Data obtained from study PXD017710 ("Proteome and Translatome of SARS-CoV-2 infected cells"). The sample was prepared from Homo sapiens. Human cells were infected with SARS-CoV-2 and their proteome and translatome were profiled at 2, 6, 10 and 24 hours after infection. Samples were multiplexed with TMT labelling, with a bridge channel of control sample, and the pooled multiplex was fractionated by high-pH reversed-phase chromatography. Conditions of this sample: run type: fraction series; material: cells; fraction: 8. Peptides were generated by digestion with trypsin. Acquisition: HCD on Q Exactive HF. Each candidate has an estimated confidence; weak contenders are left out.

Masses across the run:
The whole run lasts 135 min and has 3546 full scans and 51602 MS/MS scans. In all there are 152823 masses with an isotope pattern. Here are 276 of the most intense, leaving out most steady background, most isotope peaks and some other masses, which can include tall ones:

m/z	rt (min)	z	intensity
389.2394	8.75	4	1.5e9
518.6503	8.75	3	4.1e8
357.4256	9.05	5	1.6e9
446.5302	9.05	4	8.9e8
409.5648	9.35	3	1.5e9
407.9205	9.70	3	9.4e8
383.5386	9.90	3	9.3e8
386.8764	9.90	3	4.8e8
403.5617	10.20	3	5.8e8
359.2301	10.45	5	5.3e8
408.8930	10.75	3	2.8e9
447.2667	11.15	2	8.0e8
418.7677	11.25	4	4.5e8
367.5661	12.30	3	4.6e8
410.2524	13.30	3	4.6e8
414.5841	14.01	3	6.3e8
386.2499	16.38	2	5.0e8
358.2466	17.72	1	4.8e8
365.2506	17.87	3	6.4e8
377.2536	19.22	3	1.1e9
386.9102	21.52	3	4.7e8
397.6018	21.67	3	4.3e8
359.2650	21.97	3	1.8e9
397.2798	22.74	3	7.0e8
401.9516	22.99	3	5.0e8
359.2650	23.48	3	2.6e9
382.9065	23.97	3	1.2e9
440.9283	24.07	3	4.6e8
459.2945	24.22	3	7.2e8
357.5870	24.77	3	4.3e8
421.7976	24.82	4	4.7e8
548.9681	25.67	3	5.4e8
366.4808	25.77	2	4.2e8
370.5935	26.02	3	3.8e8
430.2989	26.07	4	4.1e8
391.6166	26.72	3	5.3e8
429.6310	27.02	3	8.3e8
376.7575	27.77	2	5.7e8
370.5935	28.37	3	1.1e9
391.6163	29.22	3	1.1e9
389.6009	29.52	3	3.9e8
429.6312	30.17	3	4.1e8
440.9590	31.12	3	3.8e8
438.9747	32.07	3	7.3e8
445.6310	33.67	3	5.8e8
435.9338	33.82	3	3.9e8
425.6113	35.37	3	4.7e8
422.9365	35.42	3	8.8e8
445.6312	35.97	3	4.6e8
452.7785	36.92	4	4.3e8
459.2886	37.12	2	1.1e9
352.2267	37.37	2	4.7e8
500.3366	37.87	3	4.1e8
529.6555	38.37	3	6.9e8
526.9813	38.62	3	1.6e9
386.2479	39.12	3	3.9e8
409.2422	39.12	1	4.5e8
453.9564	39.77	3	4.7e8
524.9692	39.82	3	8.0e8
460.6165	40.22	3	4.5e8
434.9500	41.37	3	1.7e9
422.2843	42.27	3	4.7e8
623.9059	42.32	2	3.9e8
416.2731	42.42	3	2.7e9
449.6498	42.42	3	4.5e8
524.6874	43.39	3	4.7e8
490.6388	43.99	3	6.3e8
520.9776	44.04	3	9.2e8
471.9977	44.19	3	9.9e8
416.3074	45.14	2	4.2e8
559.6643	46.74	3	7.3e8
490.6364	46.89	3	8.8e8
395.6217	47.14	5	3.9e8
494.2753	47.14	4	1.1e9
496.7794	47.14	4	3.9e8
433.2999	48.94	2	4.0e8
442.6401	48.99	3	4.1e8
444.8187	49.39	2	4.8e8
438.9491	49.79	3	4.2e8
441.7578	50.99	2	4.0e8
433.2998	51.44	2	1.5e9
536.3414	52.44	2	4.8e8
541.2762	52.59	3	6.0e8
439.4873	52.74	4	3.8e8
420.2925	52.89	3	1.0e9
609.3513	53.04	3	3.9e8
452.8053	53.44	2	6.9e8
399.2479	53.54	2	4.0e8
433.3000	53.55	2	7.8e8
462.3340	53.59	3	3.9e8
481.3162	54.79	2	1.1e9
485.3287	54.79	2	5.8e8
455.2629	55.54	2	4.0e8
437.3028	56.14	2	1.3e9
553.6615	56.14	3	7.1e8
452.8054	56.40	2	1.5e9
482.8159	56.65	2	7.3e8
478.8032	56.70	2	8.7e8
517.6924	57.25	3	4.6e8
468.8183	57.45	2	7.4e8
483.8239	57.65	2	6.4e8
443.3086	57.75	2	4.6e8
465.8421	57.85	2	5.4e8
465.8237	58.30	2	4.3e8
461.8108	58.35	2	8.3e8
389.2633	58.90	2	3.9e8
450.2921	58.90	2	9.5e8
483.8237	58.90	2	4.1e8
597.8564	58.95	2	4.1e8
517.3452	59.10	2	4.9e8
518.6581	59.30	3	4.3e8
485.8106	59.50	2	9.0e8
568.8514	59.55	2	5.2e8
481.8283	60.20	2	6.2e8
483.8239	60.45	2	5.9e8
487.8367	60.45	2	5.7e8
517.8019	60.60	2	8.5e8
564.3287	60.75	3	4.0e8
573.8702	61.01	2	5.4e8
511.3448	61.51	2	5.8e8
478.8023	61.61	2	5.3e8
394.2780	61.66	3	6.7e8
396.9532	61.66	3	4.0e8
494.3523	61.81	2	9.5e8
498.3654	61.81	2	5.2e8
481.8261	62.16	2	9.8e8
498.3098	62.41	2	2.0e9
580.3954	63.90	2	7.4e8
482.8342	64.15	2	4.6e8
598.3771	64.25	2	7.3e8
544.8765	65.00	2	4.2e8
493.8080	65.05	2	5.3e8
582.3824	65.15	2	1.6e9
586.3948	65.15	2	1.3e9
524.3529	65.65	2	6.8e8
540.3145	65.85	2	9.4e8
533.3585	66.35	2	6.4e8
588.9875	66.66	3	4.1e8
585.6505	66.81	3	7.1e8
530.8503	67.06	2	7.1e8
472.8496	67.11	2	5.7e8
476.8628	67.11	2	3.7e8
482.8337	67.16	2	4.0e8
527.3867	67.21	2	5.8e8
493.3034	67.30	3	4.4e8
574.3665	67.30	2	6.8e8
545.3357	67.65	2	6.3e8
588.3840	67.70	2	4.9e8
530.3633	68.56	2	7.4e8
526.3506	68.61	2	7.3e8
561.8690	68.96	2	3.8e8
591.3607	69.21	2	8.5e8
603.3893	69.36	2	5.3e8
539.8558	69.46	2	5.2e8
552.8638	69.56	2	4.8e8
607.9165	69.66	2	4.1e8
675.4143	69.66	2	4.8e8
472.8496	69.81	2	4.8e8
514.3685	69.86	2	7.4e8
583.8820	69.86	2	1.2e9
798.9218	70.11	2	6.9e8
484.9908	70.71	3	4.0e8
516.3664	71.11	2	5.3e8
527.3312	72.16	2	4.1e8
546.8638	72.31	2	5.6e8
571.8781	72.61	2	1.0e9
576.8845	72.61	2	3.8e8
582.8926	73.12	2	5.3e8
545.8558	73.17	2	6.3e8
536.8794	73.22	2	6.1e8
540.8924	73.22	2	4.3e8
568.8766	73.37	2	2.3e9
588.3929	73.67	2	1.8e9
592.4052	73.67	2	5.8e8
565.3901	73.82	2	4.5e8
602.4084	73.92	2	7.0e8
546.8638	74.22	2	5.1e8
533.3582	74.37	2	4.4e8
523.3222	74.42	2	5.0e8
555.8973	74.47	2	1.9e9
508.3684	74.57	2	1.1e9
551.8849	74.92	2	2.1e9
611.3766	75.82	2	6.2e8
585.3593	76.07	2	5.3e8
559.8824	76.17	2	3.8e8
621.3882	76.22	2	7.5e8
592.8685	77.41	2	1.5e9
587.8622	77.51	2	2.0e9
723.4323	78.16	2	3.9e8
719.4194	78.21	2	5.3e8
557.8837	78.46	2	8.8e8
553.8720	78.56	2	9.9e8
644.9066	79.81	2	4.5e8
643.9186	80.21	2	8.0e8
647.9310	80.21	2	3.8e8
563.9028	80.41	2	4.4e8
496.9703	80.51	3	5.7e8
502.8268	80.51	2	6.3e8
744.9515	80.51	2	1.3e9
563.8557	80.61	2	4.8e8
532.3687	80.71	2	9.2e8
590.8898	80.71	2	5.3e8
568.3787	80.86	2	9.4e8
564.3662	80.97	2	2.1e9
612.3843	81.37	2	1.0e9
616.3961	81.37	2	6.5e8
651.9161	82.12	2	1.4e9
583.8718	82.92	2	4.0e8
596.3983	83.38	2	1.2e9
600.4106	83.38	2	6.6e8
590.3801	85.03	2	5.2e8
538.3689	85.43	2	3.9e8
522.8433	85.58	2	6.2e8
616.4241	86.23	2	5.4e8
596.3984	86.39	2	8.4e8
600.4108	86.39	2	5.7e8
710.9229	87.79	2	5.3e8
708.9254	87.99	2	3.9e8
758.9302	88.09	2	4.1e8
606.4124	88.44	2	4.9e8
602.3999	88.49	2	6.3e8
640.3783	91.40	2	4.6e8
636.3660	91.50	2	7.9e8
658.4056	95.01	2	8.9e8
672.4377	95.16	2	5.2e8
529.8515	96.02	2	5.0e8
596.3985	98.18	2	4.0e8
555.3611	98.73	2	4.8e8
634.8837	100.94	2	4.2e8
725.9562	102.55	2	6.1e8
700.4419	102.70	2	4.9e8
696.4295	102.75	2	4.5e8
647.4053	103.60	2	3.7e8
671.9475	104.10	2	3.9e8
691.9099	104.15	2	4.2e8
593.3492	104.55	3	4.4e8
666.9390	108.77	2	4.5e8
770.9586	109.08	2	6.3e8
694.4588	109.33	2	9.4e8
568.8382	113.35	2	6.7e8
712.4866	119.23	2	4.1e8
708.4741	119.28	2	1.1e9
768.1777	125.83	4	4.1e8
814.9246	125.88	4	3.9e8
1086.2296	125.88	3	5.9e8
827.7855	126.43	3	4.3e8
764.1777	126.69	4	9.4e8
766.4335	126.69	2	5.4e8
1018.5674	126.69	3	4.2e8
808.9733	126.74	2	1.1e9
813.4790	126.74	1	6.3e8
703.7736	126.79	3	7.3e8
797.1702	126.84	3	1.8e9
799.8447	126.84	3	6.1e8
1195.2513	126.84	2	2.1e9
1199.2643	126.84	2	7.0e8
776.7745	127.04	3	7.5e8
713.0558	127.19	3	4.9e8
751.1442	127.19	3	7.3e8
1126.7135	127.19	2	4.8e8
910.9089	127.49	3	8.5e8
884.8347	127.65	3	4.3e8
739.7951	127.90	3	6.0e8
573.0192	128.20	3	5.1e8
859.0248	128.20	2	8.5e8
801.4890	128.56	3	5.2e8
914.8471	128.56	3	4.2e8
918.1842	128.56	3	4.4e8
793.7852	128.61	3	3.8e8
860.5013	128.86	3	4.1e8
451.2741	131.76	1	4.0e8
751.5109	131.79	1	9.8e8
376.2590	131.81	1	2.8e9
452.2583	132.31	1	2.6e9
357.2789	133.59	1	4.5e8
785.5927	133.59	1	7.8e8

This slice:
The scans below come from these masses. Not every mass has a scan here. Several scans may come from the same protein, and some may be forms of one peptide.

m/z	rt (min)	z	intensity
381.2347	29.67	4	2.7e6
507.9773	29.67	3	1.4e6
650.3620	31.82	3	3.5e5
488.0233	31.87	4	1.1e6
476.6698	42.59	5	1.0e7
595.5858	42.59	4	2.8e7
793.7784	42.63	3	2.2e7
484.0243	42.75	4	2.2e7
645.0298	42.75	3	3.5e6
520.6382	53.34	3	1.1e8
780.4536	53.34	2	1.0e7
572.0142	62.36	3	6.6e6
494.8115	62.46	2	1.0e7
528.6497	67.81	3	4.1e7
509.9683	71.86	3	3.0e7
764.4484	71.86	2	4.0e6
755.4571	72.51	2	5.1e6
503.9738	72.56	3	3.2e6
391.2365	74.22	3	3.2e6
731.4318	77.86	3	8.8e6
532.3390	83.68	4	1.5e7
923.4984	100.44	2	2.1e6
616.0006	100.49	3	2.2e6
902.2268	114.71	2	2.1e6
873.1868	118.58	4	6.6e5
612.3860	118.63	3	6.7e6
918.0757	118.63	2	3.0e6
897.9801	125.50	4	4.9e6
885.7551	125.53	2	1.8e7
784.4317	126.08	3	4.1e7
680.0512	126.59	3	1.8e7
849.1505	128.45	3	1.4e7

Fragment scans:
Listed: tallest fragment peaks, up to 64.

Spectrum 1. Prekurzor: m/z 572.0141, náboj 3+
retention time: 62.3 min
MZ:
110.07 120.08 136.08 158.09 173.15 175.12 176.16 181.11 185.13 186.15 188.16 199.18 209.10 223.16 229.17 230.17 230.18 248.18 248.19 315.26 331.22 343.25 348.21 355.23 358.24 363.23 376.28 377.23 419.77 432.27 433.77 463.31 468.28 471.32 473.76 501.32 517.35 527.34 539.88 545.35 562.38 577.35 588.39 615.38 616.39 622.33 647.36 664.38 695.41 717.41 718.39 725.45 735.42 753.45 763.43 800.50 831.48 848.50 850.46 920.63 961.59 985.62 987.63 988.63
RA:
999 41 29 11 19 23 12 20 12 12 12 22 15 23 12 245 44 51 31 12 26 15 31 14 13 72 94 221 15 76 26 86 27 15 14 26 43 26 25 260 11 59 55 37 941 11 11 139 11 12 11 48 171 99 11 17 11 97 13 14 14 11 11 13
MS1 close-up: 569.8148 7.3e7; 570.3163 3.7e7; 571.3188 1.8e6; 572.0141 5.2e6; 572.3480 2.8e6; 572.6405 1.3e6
Match: (+229.16)-TTLAHIIASNSK(+229.16) (confidence 99%)
Fragment assignments: 376.28 y1; 463.31 y2; 577.35 y3; 664.38 y4; 735.42 y5; 848.50 y6; 961.59 y7; 331.22 b1; 432.27 b2; 545.35 b3; 616.39 b4; 753.45 b5; 377.23 b5^2; 433.77 b6^2; 223.16 y2-18^2; 647.36 y4-17; 717.41 y5-18; 718.39 y5-17; 831.48 y6-17; 527.34 b3-18; 517.35 a3; 588.39 a4; 725.45 a5; 181.11 int. AH-28; 185.13 int. LA; 209.10 int. AH; 110.07 imm. H; 230.17 cleaved tag

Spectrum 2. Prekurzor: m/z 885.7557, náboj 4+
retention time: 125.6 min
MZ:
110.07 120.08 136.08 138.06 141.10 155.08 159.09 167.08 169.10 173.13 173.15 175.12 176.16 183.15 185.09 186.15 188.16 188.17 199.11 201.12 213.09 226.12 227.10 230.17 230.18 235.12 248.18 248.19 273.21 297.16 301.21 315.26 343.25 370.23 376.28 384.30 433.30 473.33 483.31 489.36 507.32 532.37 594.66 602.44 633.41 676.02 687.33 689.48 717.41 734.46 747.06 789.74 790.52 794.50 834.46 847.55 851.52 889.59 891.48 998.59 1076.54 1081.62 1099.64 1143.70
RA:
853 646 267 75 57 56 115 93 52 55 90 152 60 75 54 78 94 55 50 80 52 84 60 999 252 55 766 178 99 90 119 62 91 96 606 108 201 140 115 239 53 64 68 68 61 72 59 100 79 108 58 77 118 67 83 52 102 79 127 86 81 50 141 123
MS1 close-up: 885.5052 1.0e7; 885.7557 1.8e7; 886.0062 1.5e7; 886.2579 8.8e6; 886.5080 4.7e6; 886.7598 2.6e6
Match: (+229.16)-LFLNEDDK(+229.16)PHNPM(+15.99)VNAGAIVVTSLIK(+229.16) with an M+1 precursor (confidence 95%)
Fragment assignments: 376.28 y1; 489.36 y2; 602.44 y3; 689.48 y4; 790.52 y5; 889.59 y6; 343.25 b1; 1076.54 b7; 717.41 b8^2; 834.46 b10^2; 891.48 b11^2; 594.66 b11^3; 676.02 b13^3; 747.06 b15^3; 789.74 b17^3; 315.26 a1; 110.07 imm. H; 120.08 imm. F; 230.17 cleaved tag

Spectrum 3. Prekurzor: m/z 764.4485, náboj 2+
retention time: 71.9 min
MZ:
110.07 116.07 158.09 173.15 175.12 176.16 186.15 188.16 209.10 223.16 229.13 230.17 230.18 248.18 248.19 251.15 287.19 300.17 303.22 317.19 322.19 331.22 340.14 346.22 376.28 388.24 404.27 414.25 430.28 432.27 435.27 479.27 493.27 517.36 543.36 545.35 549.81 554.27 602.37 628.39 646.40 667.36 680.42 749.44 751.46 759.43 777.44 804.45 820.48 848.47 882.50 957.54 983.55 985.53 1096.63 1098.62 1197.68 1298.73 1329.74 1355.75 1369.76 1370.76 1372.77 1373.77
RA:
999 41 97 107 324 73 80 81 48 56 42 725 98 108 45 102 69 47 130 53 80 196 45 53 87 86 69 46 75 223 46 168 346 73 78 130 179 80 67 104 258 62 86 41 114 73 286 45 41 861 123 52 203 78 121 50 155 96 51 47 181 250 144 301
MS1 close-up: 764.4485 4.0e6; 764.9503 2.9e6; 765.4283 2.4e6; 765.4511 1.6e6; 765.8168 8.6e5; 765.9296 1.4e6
Match: (+229.16)-TTITMAHLLAAR (confidence 99%)
Fragment assignments: 175.12 y1; 317.19 y3; 430.28 y4; 543.36 y5; 680.42 y6; 751.46 y7; 882.50 y8; 983.55 y9; 1096.63 y10; 1197.68 y11; 331.22 b1; 432.27 b2; 545.35 b3; 646.40 b4; 777.44 b5; 848.47 b6; 985.53 b7; 493.27 b7^2; 1098.62 b8; 549.81 b8^2; 158.09 y1-17; 229.13 y2-17; 300.17 y3-17; 414.25 b2-18; 628.39 b4-18; 759.43 b5-18; 303.22 a1; 404.27 a2; 517.36 a3; 749.44 a5; 820.48 a6; 957.54 a7; 209.10 int. AH; 223.16 int. HL-28; 251.15 int. HL; 322.19 int. AHL; 340.14 int. MAH; 435.27 int. AHLL; 110.07 imm. H; 230.17 cleaved tag

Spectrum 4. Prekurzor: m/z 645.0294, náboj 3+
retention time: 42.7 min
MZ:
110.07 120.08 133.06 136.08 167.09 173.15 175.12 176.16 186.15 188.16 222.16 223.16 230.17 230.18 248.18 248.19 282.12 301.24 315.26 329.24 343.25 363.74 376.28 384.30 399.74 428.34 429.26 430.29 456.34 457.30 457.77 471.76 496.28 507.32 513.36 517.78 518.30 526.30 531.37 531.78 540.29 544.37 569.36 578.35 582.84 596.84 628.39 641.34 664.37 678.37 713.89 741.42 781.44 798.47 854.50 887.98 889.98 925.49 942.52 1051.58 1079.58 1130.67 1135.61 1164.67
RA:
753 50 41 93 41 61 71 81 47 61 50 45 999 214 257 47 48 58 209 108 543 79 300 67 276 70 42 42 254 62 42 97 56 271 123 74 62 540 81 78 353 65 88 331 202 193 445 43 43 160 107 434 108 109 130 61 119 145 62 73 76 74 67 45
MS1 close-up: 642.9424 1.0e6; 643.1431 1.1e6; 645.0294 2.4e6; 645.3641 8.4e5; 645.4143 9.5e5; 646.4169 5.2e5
Match: (+229.16)-VTRPDSGHLYAMK(+229.16) (confidence 99%)
Fragment assignments: 376.28 y1; 507.32 y2; 578.35 y3; 741.42 y4; 854.50 y5; 496.28 y6^2; 1135.61 y8; 329.24 b1; 430.29 b2; 798.47 b5; 399.74 b5^2; 942.52 b7; 471.76 b7^2; 1079.58 b8; 540.29 b8^2; 596.84 b9^2; 678.37 b10^2; 713.89 b11^2; 569.36 b3-17; 781.44 b5-17; 925.49 b7-17; 531.78 b8-17^2; 301.24 a1; 1051.58 a8; 282.12 int. SGH; 110.07 imm. H; 136.08 imm. Y; 230.17 cleaved tag

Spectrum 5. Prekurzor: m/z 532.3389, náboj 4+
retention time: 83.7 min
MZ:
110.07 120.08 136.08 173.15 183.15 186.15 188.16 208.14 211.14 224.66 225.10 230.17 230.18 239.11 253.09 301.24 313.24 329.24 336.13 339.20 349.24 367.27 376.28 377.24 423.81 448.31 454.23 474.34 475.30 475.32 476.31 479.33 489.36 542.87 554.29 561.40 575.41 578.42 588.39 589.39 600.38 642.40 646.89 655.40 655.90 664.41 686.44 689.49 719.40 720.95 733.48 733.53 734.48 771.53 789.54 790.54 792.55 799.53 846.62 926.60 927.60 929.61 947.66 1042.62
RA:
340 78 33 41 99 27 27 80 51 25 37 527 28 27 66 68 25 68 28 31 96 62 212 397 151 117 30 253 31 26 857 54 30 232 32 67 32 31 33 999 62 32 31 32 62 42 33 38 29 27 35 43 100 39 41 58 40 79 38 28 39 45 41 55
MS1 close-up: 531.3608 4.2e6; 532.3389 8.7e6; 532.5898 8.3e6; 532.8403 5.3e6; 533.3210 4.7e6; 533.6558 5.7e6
Match: (+229.16)-FVLPLQDHTIK(+229.16)K(+229.16) (confidence 99%)
Fragment assignments: 376.28 y1; 733.53 y2; 367.27 y2^2; 846.62 y3; 423.81 y3^2; 947.66 y4; 474.34 y4^2; 542.87 y5^2; 600.38 y6^2; 664.41 y7^2; 720.95 y8^2; 377.24 b1; 476.31 b2; 589.39 b3; 686.44 b4; 799.53 b5; 1042.62 b7; 655.40 y7-18^2; 655.90 y7-17^2; 349.24 a1; 448.31 a2; 561.40 a3; 771.53 a5; 183.15 int. LP-28; 211.14 int. LP; 225.10 int. DH-28; 239.11 int. HT; 253.09 int. DH; 339.20 int. PLQ; 454.23 int. PLQD; 110.07 imm. H; 120.08 imm. F; 230.17 cleaved tag

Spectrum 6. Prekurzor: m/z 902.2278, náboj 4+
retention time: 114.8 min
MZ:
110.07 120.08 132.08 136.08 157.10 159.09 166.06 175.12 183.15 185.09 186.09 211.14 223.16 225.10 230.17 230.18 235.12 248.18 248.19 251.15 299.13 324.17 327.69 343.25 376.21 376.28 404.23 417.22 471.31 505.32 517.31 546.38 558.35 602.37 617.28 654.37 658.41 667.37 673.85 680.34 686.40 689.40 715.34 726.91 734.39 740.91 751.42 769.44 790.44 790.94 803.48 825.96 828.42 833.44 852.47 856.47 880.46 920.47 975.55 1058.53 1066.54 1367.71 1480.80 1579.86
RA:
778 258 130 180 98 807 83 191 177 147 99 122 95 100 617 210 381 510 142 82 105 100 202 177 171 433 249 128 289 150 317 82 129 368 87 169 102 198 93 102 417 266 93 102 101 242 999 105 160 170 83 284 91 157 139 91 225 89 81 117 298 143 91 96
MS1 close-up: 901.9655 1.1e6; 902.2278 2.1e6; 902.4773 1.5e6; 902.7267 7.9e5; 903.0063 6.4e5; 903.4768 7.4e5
Match: (+229.16)-LQSQM(+15.99)SGQQLVEQSHVVLSTLWEPHITQR with an M+1 precursor (confidence 99%)
Fragment assignments: 175.12 y1; 404.23 y3; 517.31 y4; 654.37 y5; 327.69 y5^2; 751.42 y6; 376.21 y6^2; 880.46 y7; 1066.54 y8; 1367.71 y11; 1480.80 y12; 1579.86 y13; 343.25 b1; 471.31 b2; 558.35 b3; 686.40 b4; 833.44 b5; 920.47 b6; 734.39 y6-17; 769.44 b5-64; 856.47 b6-64; 658.41 a4; 186.09 int. GQ; 223.16 int. HI-28; 225.10 int. SH; 235.12 int. PH; 251.15 int. HI; 324.17 int. SHV; 110.07 imm. H; 159.09 imm. W; 230.17 cleaved tag

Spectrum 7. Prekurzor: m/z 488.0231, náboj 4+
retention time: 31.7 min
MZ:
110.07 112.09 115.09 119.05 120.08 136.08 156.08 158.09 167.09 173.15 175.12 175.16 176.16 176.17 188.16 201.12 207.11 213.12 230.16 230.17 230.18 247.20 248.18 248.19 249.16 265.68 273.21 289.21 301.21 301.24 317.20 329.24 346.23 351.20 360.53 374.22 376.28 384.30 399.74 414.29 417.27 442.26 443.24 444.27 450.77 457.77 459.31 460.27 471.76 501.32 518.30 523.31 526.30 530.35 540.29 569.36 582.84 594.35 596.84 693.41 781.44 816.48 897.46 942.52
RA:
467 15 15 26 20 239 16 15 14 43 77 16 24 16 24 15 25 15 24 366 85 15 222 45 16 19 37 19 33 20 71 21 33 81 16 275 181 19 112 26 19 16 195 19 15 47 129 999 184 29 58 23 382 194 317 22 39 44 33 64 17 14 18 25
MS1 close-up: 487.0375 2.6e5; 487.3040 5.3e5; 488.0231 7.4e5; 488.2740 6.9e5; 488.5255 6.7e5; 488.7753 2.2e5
Relative to scan 4, this peptide measures about 16.00 Da heavier. Shared peaks include scan 4's b1, b5^2, b7, b7^2, b8^2, b9^2 and y1. Moved by the same mass: scan 4's y2 to 523.31, y3 to 594.35.
Match: (+229.16)-VTRPDSGHLYAM(+15.99)K(+229.16) (confidence 99%)
Fragment assignments: 376.28 y1; 523.31 y2; 594.35 y3; 329.24 b1; 399.74 b5^2; 942.52 b7; 471.76 b7^2; 540.29 b8^2; 360.53 b8^3; 596.84 b9^2; 459.31 y2-64; 530.35 y3-64; 693.41 y4-64; 569.36 b3-17; 781.44 b5-17; 301.24 a1; 110.07 imm. H; 112.09 imm. R-17; 136.08 imm. Y; 230.17 cleaved tag

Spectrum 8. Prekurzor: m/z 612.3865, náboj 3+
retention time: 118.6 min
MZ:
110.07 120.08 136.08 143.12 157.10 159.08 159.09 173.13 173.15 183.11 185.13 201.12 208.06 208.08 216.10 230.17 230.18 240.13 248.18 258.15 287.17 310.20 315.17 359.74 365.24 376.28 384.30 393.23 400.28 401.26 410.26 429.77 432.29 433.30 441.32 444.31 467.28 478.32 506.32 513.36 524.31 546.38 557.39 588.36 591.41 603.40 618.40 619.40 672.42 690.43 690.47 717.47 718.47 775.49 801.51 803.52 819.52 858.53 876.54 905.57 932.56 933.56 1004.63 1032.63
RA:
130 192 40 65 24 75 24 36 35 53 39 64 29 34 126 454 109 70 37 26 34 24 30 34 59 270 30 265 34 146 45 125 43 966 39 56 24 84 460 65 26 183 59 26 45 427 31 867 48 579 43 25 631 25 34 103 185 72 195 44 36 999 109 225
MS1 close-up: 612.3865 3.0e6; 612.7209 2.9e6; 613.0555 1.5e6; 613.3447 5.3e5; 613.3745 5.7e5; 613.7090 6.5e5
Match: (+229.16)-YILVTGGVISGIGK(+229.16) (confidence 99%)
Fragment assignments: 376.28 y1; 433.30 y2; 546.38 y3; 603.40 y4; 690.43 y5; 803.52 y6; 393.23 b1; 506.32 b2; 619.40 b3; 718.47 b4; 819.52 b5; 876.54 b6; 933.56 b7; 1032.63 b8; 672.42 y5-18; 801.51 b5-18; 858.53 b6-18; 365.24 a1; 478.32 a2; 591.41 a3; 690.47 a4; 905.57 a7; 1004.63 a8; 157.10 int. GV; 159.08 int. TG; 173.13 int. VT-28; 183.11 int. VT-18; 201.12 int. VT; 216.10 int. TGG; 240.13 int. VTG-18; 258.15 int. VTG; 315.17 int. VTGG; 136.08 imm. Y; 230.17 cleaved tag

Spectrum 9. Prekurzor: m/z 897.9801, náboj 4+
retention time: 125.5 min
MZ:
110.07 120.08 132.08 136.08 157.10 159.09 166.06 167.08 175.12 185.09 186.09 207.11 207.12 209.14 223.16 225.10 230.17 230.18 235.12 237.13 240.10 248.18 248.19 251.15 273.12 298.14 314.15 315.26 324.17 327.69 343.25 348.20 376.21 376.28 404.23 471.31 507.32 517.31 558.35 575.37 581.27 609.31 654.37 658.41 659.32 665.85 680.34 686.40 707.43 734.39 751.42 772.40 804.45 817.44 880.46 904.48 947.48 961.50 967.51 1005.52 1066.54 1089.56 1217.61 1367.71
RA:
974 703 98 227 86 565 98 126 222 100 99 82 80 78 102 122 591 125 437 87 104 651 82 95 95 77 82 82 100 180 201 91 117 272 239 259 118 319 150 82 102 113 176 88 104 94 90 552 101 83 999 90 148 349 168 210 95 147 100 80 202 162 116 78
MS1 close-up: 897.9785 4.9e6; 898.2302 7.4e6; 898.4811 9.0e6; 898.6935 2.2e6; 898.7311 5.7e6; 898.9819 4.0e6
Match: (+229.16)-LQSQMSGQQLVEQSHVVLSTLWEPHITQR (confidence 99%)
Fragment assignments: 175.12 y1; 404.23 y3; 517.31 y4; 654.37 y5; 327.69 y5^2; 751.42 y6; 376.21 y6^2; 880.46 y7; 1066.54 y8; 1367.71 y11; 343.25 b1; 471.31 b2; 558.35 b3; 686.40 b4; 817.44 b5; 904.48 b6; 961.50 b7; 1089.56 b8; 1217.61 b9; 1005.52 b16^2; 734.39 y6-17; 315.26 a1; 658.41 a4; 186.09 int. GQ; 207.12 int. PH-28; 209.14 int. HV-28; 223.16 int. HI-28; 225.10 int. SH; 235.12 int. PH; 237.13 int. HV; 251.15 int. HI; 273.12 int. SGQ; 324.17 int. SHV; 348.20 int. PHI; 110.07 imm. H; 159.09 imm. W; 230.17 cleaved tag

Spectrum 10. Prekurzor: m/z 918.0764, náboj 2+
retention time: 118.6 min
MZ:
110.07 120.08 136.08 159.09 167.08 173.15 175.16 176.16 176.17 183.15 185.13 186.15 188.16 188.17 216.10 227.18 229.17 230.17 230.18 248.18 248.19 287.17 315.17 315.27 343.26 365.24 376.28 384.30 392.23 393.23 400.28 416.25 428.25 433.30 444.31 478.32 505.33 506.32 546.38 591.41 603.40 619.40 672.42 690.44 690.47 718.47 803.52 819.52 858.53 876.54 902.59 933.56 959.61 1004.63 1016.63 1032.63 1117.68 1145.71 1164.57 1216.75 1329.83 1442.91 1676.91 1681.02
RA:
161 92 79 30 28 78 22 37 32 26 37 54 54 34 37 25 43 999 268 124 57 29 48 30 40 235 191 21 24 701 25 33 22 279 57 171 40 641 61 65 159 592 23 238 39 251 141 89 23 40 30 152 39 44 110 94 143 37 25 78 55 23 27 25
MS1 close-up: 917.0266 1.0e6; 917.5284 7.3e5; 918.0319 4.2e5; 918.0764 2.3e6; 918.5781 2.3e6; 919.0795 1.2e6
The same neutral mass as scan 8, in a different charge state and at about the same time. Recurring here: that scan's b7, b8, y1, y2, y3, y4, y5 and y6.
Match: (+229.16)-YILVTGGVISGIGK(+229.16) (confidence 99%)
Fragment assignments: 376.28 y1; 433.30 y2; 546.38 y3; 603.40 y4; 690.44 y5; 803.52 y6; 902.59 y7; 959.61 y8; 1016.63 y9; 1117.68 y10; 1216.75 y11; 1329.83 y12; 1442.91 y13; 393.23 b1; 506.32 b2; 619.40 b3; 718.47 b4; 819.52 b5; 876.54 b6; 933.56 b7; 1032.63 b8; 1145.71 b9; 672.42 y5-18; 858.53 b6-18; 365.24 a1; 478.32 a2; 591.41 a3; 690.47 a4; 1004.63 a8; 216.10 int. TGG; 227.18 int. IL; 315.17 int. VTGG; 136.08 imm. Y; 230.17 cleaved tag

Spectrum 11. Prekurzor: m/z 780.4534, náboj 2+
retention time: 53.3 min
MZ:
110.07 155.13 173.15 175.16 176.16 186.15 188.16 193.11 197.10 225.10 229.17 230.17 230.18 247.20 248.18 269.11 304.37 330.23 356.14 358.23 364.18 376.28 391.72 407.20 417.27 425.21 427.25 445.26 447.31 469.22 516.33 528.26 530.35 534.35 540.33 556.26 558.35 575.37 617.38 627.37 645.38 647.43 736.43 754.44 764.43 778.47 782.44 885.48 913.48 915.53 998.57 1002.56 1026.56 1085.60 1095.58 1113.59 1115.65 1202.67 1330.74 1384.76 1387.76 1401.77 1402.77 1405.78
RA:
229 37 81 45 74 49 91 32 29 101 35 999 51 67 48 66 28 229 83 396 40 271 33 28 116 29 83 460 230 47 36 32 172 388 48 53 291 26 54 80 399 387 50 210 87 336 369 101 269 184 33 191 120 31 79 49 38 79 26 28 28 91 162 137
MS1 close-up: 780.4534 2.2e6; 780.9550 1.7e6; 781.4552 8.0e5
Match: (+229.16)-QSLSHMLSAK(+229.16) (confidence 99%)
Fragment assignments: 376.28 y1; 447.31 y2; 534.35 y3; 647.43 y4; 778.47 y5; 915.53 y6; 1002.56 y7; 1115.65 y8; 1202.67 y9; 358.23 b1; 445.26 b2; 558.35 b3; 645.38 b4; 782.44 b5; 391.72 b5^2; 913.48 b6; 1026.56 b7; 1113.59 b8; 516.33 y3-18; 427.25 b2-18; 540.33 b3-18; 627.37 b4-18; 764.43 b5-18; 1095.58 b8-18; 330.23 a1; 417.27 a2; 530.35 a3; 617.38 a4; 754.44 a5; 885.48 a6; 998.57 a7; 1085.60 a8; 197.10 int. SH-28; 225.10 int. SH; 269.11 int. HM; 356.14 int. SHM; 425.21 int. SLSH; 469.22 int. LSHM; 110.07 imm. H; 230.17 cleaved tag

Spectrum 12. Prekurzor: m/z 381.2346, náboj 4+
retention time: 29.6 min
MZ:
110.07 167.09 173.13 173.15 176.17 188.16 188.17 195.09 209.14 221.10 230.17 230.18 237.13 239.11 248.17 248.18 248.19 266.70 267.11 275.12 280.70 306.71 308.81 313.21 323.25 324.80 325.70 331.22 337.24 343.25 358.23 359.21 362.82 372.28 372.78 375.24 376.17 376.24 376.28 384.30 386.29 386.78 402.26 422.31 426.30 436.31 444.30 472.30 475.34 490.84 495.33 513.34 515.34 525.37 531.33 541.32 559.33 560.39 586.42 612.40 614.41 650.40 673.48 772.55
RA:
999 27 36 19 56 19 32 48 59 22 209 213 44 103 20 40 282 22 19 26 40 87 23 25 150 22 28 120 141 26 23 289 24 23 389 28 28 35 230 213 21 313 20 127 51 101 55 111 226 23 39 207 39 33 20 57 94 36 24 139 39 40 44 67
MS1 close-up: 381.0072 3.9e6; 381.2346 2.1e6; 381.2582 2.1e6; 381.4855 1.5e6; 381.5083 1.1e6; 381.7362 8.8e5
Match: (+229.16)-EISITHHVK(+229.16) (confidence 99%)
Fragment assignments: 376.28 y1; 475.34 y2; 612.40 y3; 306.71 y3^2; 375.24 y4^2; 359.21 b1; 472.30 b2; 559.33 b3; 541.32 b3-18; 331.22 a1; 444.30 a2; 531.33 a3; 376.17 int. THH; 110.07 imm. H; 230.17 cleaved tag

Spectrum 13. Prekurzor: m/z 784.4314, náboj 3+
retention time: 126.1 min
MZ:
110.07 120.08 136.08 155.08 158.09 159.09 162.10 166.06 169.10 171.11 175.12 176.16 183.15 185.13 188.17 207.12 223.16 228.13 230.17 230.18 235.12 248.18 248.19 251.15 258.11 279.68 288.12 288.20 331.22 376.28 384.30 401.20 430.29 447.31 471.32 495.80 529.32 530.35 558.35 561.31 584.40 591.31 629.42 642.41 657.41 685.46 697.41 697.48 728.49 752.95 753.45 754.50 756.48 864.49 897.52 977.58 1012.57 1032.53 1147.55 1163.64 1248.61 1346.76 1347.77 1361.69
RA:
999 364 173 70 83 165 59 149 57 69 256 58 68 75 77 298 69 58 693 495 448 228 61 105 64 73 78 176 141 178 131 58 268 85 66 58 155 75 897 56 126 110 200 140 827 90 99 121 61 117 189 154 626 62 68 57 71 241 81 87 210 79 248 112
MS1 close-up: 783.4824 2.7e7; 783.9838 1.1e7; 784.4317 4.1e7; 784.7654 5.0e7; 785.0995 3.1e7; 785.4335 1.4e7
Match: (+229.16)-TVQVVPHITDAIQEWVMR (confidence 99%)
Fragment assignments: 175.12 y1; 591.31 y4; 1032.53 y8; 1147.55 y9; 1248.61 y10; 1361.69 y11; 331.22 b1; 430.29 b2; 558.35 b3; 657.41 b4; 756.48 b5; 495.80 b7^2; 158.09 y1-17; 530.35 a3; 629.42 a4; 728.49 a5; 185.13 int. AI; 207.12 int. PH-28; 223.16 int. HI-28; 228.13 int. VQ; 235.12 int. PH; 251.15 int. HI; 258.11 int. QE; 288.12 int. TDA; 401.20 int. ITDA; 110.07 imm. H; 159.09 imm. W; 230.17 cleaved tag

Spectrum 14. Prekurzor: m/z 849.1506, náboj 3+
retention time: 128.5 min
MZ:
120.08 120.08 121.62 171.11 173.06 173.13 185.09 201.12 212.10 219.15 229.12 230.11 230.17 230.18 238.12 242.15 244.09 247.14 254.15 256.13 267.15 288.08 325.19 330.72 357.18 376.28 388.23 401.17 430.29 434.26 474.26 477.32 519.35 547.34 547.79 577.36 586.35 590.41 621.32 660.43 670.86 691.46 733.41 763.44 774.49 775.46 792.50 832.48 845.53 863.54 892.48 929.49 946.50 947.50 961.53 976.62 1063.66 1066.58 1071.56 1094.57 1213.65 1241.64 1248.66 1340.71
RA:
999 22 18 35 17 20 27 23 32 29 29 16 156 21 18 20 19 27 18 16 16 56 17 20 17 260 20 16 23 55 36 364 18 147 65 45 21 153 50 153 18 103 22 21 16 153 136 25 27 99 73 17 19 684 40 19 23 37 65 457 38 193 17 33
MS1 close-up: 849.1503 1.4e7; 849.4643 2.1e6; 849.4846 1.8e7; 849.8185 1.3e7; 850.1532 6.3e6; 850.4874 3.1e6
Match: (+229.16)-GFLLDGDFFVAASLATTLTK(+229.16) (confidence 99%)
Fragment assignments: 376.28 y1; 477.32 y2; 590.41 y3; 691.46 y4; 792.50 y5; 863.54 y6; 976.62 y7; 1063.66 y8; 434.26 b2; 547.34 b3; 660.43 b4; 775.46 b5; 832.48 b6; 947.50 b7; 1094.57 b8; 1241.64 b9; 1340.71 b10; 774.49 y5-18; 845.53 y6-18; 929.49 b7-18; 519.35 a3; 1066.58 a8; 1213.65 a9; 171.11 int. VA; 173.06 int. DG; 173.13 int. SL-28; 201.12 int. SL; 212.10 int. AAS-18; 219.15 int. FV-28; 229.12 int. LD; 230.11 int. AAS; 242.15 int. VAA; 247.14 int. FV; 288.08 int. DGD; 401.17 int. LDGD; 120.08 imm. F; 230.17 cleaved tag

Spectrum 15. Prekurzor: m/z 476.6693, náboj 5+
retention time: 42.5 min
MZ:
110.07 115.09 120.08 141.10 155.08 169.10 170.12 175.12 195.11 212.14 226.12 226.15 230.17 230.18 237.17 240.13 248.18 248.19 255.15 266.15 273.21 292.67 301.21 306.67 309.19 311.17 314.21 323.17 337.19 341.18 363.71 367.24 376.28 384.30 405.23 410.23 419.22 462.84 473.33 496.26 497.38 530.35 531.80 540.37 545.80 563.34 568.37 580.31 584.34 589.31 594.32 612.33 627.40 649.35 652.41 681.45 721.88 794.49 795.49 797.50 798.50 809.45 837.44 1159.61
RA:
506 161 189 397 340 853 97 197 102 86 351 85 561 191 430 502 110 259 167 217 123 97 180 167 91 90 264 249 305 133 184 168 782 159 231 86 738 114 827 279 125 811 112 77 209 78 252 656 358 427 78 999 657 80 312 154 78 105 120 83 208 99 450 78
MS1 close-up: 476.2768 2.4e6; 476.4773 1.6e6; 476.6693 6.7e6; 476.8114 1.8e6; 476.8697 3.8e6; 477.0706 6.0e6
Match: (+229.16)-GSTHPQPGVSPPAAPAAPGPK(+229.16) (confidence 98%)
Fragment assignments: 376.28 y1; 473.33 y2; 237.17 y2^2; 530.35 y3; 627.40 y4; 314.21 y4^2; 612.33 b4; 306.67 b4^2; 837.44 b6; 419.22 b6^2; 496.26 b8^2; 545.80 b9^2; 589.31 b10^2; 721.88 b13^2; 594.32 b4-18; 1159.61 b10-18; 580.31 b10-18^2; 584.34 a4; 809.45 a6; 141.10 int. PA-28; 155.08 int. PG; 169.10 int. PA; 195.11 int. PP; 226.12 int. PQ; 240.13 int. PAA; 266.15 int. PPA; 311.17 int. AAPA; 323.17 int. PQP; 337.19 int. PPAA; 341.18 int. PGVS; 110.07 imm. H; 230.17 cleaved tag

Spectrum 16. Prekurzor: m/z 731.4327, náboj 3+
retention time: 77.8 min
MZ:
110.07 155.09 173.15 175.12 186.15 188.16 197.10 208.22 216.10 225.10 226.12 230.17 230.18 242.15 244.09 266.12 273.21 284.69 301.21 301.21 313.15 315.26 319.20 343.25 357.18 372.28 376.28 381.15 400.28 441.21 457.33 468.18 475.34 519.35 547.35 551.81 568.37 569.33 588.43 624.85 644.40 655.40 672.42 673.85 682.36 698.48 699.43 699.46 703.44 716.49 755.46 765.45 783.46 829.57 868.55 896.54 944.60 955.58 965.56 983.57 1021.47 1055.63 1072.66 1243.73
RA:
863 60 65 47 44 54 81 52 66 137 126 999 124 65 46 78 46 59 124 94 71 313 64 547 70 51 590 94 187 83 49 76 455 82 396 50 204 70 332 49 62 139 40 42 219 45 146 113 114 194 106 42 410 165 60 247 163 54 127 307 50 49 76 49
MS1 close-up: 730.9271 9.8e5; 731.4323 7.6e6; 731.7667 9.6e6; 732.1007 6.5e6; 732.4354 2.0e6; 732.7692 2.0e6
Match: (+229.16)-LPQSQLSHQDLQLVK(+229.16) (confidence 99%)
Fragment assignments: 376.28 y1; 475.34 y2; 588.43 y3; 716.49 y4; 829.57 y5; 944.60 y6; 1072.66 y7; 343.25 b1; 568.37 b3; 655.40 b4; 783.46 b5; 896.54 b6; 983.57 b7; 624.85 b9^2; 682.36 b10^2; 457.33 y2-18; 698.48 y4-18; 699.46 y4-17; 1055.63 y7-17; 765.45 b5-18; 965.56 b7-18; 551.81 b8-18^2; 673.85 b10-17^2; 315.26 a1; 755.46 a5; 868.55 a6; 955.58 a7; 197.10 int. SH-28; 216.10 int. QS; 225.10 int. SH; 226.12 int. PQ; 242.15 int. QL; 244.09 int. QD; 266.12 int. HQ; 313.15 int. PQS; 357.18 int. QDL; 381.15 int. HQD; 441.21 int. PQSQ; 468.18 int. SHQD; 110.07 imm. H; 230.17 cleaved tag

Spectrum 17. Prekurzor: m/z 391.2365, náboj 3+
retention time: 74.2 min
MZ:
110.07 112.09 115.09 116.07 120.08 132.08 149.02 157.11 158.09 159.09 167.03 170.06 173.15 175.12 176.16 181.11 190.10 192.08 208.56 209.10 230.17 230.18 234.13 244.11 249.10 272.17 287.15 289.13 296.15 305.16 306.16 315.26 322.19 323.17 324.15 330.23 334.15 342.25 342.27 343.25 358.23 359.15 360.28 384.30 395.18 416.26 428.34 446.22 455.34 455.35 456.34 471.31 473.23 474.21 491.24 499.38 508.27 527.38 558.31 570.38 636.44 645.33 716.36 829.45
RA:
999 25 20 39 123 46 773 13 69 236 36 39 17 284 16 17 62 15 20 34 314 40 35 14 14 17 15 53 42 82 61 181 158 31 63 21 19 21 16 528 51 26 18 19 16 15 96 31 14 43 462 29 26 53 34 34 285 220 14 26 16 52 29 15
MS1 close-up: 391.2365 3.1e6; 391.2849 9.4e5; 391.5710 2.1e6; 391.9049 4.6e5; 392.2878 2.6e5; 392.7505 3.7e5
Match: (+229.16)-LIAHWFR (confidence 99%)
Fragment assignments: 175.12 y1; 322.19 y2; 508.27 y3; 645.33 y4; 323.17 y4^2; 716.36 y5; 829.45 y6; 343.25 b1; 456.34 b2; 527.38 b3; 157.11 y1-18; 158.09 y1-17; 305.16 y2-17; 491.24 y3-17; 315.26 a1; 428.34 a2; 499.38 a3; 181.11 int. AH-28; 209.10 int. AH; 296.15 int. HW-28; 306.16 int. WF-28; 324.15 int. HW; 334.15 int. WF; 395.18 int. AHW; 110.07 imm. H; 112.09 imm. R-17; 120.08 imm. F; 159.09 imm. W; 230.17 cleaved tag

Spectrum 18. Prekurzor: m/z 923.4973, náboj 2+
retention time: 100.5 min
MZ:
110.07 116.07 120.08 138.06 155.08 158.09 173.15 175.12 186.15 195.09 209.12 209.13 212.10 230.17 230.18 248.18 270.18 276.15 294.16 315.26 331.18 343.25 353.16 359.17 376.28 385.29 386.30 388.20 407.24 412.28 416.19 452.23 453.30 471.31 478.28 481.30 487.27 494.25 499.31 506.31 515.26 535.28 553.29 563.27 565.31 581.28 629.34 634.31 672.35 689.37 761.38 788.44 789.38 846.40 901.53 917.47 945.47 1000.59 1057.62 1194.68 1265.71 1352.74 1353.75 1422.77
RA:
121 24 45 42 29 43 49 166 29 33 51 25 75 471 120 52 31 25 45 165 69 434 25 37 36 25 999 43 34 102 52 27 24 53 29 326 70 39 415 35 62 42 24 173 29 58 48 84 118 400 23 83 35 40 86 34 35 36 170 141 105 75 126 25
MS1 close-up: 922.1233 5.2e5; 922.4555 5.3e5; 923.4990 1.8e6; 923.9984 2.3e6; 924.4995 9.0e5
Match: (+229.16)-LC(+47.98)SAHGVLVPGGFGVR (confidence 90%)
Fragment assignments: 175.12 y1; 478.28 y4; 689.37 y7; 788.44 y8; 901.53 y9; 1000.59 y10; 1057.62 y11; 1194.68 y12; 1265.71 y13; 1352.74 y14; 343.25 b1; 494.25 b2; 581.28 b3; 789.38 b5; 846.40 b6; 945.47 b7; 158.09 y1-17; 672.35 y7-17; 563.27 b3-18; 634.31 b4-18; 315.26 a1; 553.29 a3; 761.38 a5; 917.47 a7; 155.08 int. PG; 195.09 int. HG; 212.10 int. PGG; 270.18 int. GVL; 294.16 int. HGV; 353.16 int. SAHG; 359.17 int. PGGF; 407.24 int. HGVL; 416.19 int. PGGFG; 515.26 int. PGGFGV; 110.07 imm. H; 120.08 imm. F; 230.17 cleaved tag

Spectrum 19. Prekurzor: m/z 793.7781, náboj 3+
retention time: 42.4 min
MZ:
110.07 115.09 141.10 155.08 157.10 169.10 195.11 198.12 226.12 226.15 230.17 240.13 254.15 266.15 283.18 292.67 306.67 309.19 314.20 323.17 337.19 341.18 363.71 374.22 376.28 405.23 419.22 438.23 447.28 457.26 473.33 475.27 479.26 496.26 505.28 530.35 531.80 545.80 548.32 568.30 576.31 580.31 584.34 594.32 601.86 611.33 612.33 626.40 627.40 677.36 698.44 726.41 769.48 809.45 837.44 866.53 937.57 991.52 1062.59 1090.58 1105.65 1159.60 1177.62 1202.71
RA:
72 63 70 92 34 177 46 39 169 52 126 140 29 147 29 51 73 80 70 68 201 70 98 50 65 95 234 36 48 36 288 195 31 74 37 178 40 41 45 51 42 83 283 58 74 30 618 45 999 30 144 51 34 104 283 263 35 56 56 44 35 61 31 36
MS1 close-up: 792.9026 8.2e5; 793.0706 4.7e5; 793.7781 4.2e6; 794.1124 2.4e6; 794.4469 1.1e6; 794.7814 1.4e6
Same neutral mass as scan 15, at another charge and at about the same time. Recurring here: scan 15's b6^2, b8^2, b9^2, y1, y2, y3, y4 and y4^2.
Match: (+229.16)-GSTHPQPGVSPPAAPAAPGPK(+229.16) (confidence 99%)
Fragment assignments: 376.28 y1; 473.33 y2; 530.35 y3; 627.40 y4; 314.20 y4^2; 698.44 y5; 769.48 y6; 866.53 y7; 937.57 y8; 1105.65 y10; 1202.71 y11; 601.86 y11^2; 374.22 b2; 475.27 b3; 612.33 b4; 306.67 b4^2; 837.44 b6; 419.22 b6^2; 991.52 b8; 496.26 b8^2; 1090.58 b9; 545.80 b9^2; 1177.62 b10; 457.26 b3-18; 594.32 b4-18; 1159.60 b10-18; 580.31 b10-18^2; 677.36 b12-18^2; 447.28 a3; 584.34 a4; 809.45 a6; 1062.59 a9; 141.10 int. PA-28; 155.08 int. PG; 157.10 int. GV; 169.10 int. PA; 195.11 int. PP; 198.12 int. PQ-28; 226.12 int. PQ; 240.13 int. PAA; 254.15 int. PGV; 266.15 int. PPA; 323.17 int. PQP; 337.19 int. PPAA; 341.18 int. PGVS; 438.23 int. PGVSP; 479.26 int. PQPGV; 505.28 int. PPAAPA; 110.07 imm. H; 230.17 cleaved tag

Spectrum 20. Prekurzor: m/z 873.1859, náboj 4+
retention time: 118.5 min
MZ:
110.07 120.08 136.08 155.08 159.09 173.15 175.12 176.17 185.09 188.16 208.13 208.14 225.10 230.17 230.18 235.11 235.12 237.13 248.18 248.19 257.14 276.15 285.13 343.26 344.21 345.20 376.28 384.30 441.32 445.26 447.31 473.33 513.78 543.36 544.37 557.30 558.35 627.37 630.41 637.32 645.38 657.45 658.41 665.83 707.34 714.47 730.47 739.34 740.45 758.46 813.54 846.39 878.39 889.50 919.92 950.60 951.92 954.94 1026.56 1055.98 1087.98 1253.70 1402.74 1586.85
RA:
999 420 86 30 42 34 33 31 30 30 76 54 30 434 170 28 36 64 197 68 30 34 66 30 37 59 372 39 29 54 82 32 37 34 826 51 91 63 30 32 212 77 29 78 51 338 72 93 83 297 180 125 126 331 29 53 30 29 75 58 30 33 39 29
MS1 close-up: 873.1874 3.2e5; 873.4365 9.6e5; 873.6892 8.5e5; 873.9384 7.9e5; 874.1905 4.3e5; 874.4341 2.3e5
Match: (+229.16)-NTLSLMHSC(+57.02)GM(+15.99)YDFSGQFAFHVGLPAK(+229.16) (confidence 99%)
Fragment assignments: 376.28 y1; 447.31 y2; 544.37 y3; 657.45 y4; 714.47 y5; 813.54 y6; 950.60 y7; 344.21 b1; 445.26 b2; 558.35 b3; 645.38 b4; 758.46 b5; 889.50 b6; 1026.56 b7; 513.78 b7^2; 557.30 b8^2; 637.32 b9^2; 665.83 b10^2; 739.34 b11^2; 878.39 b13^2; 951.92 b14^2; 1087.98 b17^2; 627.37 b4-18; 740.45 b5-18; 730.47 a5; 225.10 int. HS; 235.11 int. FS; 237.13 int. HV; 257.14 int. FH-28; 285.13 int. FH; 110.07 imm. H; 120.08 imm. F; 136.08 imm. Y; 230.17 cleaved tag

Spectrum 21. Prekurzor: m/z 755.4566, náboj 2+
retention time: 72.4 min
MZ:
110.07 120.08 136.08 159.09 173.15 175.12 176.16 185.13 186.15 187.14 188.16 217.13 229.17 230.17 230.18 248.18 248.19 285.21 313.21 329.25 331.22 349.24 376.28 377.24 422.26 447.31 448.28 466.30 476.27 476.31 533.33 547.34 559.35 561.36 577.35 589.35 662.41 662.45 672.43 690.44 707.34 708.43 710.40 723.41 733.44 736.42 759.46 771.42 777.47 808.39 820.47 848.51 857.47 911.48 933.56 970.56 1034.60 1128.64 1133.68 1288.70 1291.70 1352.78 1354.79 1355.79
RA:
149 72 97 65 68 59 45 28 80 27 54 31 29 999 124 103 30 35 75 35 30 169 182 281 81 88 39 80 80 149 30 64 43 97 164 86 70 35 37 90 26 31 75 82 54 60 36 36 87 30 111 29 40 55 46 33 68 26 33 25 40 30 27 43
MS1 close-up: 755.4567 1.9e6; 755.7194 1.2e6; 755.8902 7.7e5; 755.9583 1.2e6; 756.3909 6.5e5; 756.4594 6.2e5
Match: (+229.16)-FVTLSATNAK(+229.16) (confidence 99%)
Fragment assignments: 376.28 y1; 447.31 y2; 561.36 y3; 662.41 y4; 733.44 y5; 820.47 y6; 933.56 y7; 1034.60 y8; 1133.68 y9; 377.24 b1; 476.31 b2; 577.35 b3; 690.44 b4; 777.47 b5; 848.51 b6; 559.35 b3-18; 672.43 b4-18; 759.46 b5-18; 349.24 a1; 662.45 a4; 120.08 imm. F; 230.17 cleaved tag

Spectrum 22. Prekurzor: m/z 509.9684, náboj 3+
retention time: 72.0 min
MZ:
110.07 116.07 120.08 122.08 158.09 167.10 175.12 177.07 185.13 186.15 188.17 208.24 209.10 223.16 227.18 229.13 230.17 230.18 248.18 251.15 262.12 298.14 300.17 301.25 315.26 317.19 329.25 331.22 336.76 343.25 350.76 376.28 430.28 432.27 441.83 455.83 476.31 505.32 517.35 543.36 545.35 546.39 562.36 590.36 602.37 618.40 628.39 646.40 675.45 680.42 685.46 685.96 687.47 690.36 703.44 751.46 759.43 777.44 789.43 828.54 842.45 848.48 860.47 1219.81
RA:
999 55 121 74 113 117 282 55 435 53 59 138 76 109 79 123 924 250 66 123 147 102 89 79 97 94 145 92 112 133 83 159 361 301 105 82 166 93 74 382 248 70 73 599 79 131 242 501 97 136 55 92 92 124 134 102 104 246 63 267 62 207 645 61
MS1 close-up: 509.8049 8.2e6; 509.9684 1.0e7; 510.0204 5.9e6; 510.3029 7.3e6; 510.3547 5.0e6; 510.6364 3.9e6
The same neutral mass as scan 3, at another charge and at about the same time. Shared peaks include that scan's b5, b6, y1, y3, y4, y5, y6 and y7.
Match: (+229.16)-TTITMAHLLAAR (confidence 99%)
Fragment assignments: 175.12 y1; 317.19 y3; 430.28 y4; 543.36 y5; 680.42 y6; 751.46 y7; 331.22 b1; 432.27 b2; 545.35 b3; 646.40 b4; 777.44 b5; 848.48 b6; 158.09 y1-17; 229.13 y2-17; 300.17 y3-17; 628.39 b4-18; 759.43 b5-18; 517.35 a3; 618.40 a4; 185.13 int. LA; 209.10 int. AH; 223.16 int. HL-28; 227.18 int. LL; 251.15 int. HL; 110.07 imm. H; 230.17 cleaved tag

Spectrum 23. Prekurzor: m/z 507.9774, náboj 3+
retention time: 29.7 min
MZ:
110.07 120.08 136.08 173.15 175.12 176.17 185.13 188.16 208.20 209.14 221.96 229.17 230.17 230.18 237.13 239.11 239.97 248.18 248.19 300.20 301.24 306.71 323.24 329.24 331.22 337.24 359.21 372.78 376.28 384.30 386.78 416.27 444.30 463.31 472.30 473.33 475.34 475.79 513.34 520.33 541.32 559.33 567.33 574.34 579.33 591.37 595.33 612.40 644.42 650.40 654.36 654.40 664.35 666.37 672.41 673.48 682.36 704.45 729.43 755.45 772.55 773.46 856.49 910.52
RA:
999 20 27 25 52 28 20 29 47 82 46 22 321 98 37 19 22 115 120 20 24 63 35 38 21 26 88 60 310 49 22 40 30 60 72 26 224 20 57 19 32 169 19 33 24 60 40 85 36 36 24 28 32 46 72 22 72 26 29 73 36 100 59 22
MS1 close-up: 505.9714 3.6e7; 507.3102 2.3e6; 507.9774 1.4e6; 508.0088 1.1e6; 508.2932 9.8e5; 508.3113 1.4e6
The same neutral mass as scan 12, in a different charge state and at about the same time. Shared peaks include scan 12's b1, b2, b3, y1, y2, y3 and y3^2.
Match: (+229.16)-EISITHHVK(+229.16) (confidence 99%)
Fragment assignments: 376.28 y1; 475.34 y2; 612.40 y3; 306.71 y3^2; 359.21 b1; 472.30 b2; 559.33 b3; 672.41 b4; 773.46 b5; 910.52 b6; 541.32 b3-18; 654.40 b4-18; 755.45 b5-18; 331.22 a1; 444.30 a2; 644.42 a4; 209.14 int. HV-28; 237.13 int. HV; 239.11 int. TH; 110.07 imm. H; 230.17 cleaved tag

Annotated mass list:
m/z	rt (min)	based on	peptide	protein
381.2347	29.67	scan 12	(+229.16)-EISITHHVK(+229.16)	RPS6KA1
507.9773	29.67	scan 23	(+229.16)-EISITHHVK(+229.16)	RPS6KA1
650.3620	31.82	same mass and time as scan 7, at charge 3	(+229.16)-VTRPDSGHLYAM(+15.99)K(+229.16)	RPS6KA1
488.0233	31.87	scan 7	(+229.16)-VTRPDSGHLYAM(+15.99)K(+229.16)	RPS6KA1
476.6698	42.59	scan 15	(+229.16)-GSTHPQPGVSPPAAPAAPGPK(+229.16)	GLS
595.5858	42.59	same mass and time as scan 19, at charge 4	(+229.16)-GSTHPQPGVSPPAAPAAPGPK(+229.16)	GLS
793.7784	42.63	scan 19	(+229.16)-GSTHPQPGVSPPAAPAAPGPK(+229.16)	GLS
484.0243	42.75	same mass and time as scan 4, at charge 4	(+229.16)-VTRPDSGHLYAMK(+229.16)	RPS6KA1
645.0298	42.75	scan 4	(+229.16)-VTRPDSGHLYAMK(+229.16)	RPS6KA1
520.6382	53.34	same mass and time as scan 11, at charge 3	(+229.16)-QSLSHMLSAK(+229.16)	COPB1
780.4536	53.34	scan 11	(+229.16)-QSLSHMLSAK(+229.16)	COPB1
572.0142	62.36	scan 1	(+229.16)-TTLAHIIASNSK(+229.16)	WRNIP1
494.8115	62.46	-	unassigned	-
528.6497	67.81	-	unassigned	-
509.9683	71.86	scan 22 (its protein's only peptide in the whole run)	(+229.16)-TTITMAHLLAAR	FAM98B (rests on one peptide)
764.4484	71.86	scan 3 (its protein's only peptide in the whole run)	(+229.16)-TTITMAHLLAAR	FAM98B (rests on one peptide)
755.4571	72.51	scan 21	(+229.16)-FVTLSATNAK(+229.16)	WRNIP1
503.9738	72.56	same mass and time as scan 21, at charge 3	(+229.16)-FVTLSATNAK(+229.16)	WRNIP1
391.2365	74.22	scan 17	(+229.16)-LIAHWFR	VPS11
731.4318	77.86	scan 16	(+229.16)-LPQSQLSHQDLQLVK(+229.16)	RPS6KA1
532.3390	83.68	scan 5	(+229.16)-FVLPLQDHTIK(+229.16)K(+229.16)	COPB1
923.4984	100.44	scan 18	(+229.16)-LC(+47.98)SAHGVLVPGGFGVR	CTPS1
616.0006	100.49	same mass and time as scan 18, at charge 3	(+229.16)-LC(+47.98)SAHGVLVPGGFGVR	CTPS1
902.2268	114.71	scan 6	(+229.16)-LQSQM(+15.99)SGQQLVEQSHVVLSTLWEPHITQR with an M+1 precursor	COASY
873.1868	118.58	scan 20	(+229.16)-NTLSLMHSC(+57.02)GM(+15.99)YDFSGQFAFHVGLPAK(+229.16)	GLS (or a close relative)
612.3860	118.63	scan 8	(+229.16)-YILVTGGVISGIGK(+229.16)	CTPS1 (or a close relative)
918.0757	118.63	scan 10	(+229.16)-YILVTGGVISGIGK(+229.16)	CTPS1 (or a close relative)
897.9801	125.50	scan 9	(+229.16)-LQSQMSGQQLVEQSHVVLSTLWEPHITQR	COASY
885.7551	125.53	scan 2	(+229.16)-LFLNEDDK(+229.16)PHNPM(+15.99)VNAGAIVVTSLIK(+229.16) with an M+1 precursor	GLS
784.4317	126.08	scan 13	(+229.16)-TVQVVPHITDAIQEWVMR	CTPS1
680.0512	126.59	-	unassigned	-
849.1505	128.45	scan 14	(+229.16)-GFLLDGDFFVAASLATTLTK(+229.16)	COPB1

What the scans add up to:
- Scans 1 and 21: 2 peptides of ATPase WRNIP1 (WRNIP1, Q96S55). These scans cover residues 275-286 and 292-301 of its 665 residues.
- Scans 2, 15, 19 and 20: 3 peptides of Glutaminase kidney isoform, mitochondrial (GLS, O94925). These scans cover residues 86-106, 321-346 and 455-481 of its 669 residues. 1 of the peptides could also come from a close relative.
- Scans 4, 7, 12, 16 and 23: 3 peptides of Ribosomal protein S6 kinase alpha-1 (RPS6KA1, Q15418). These scans cover residues 43-51, 82-94 and 681-695 of its 735 residues.
- Scans 5, 11 and 14: 3 peptides of Coatomer subunit beta (COPB1, P53618). These scans cover residues 65-76, 544-563 and 637-646 of its 953 residues.
- Scans 8, 10, 13 and 18: 3 peptides of CTP synthase 1 (CTPS1, P17812). These scans cover residues 3-16, 110-127 and 361-376 of its 591 residues. 1 of the peptides could also come from a close relative.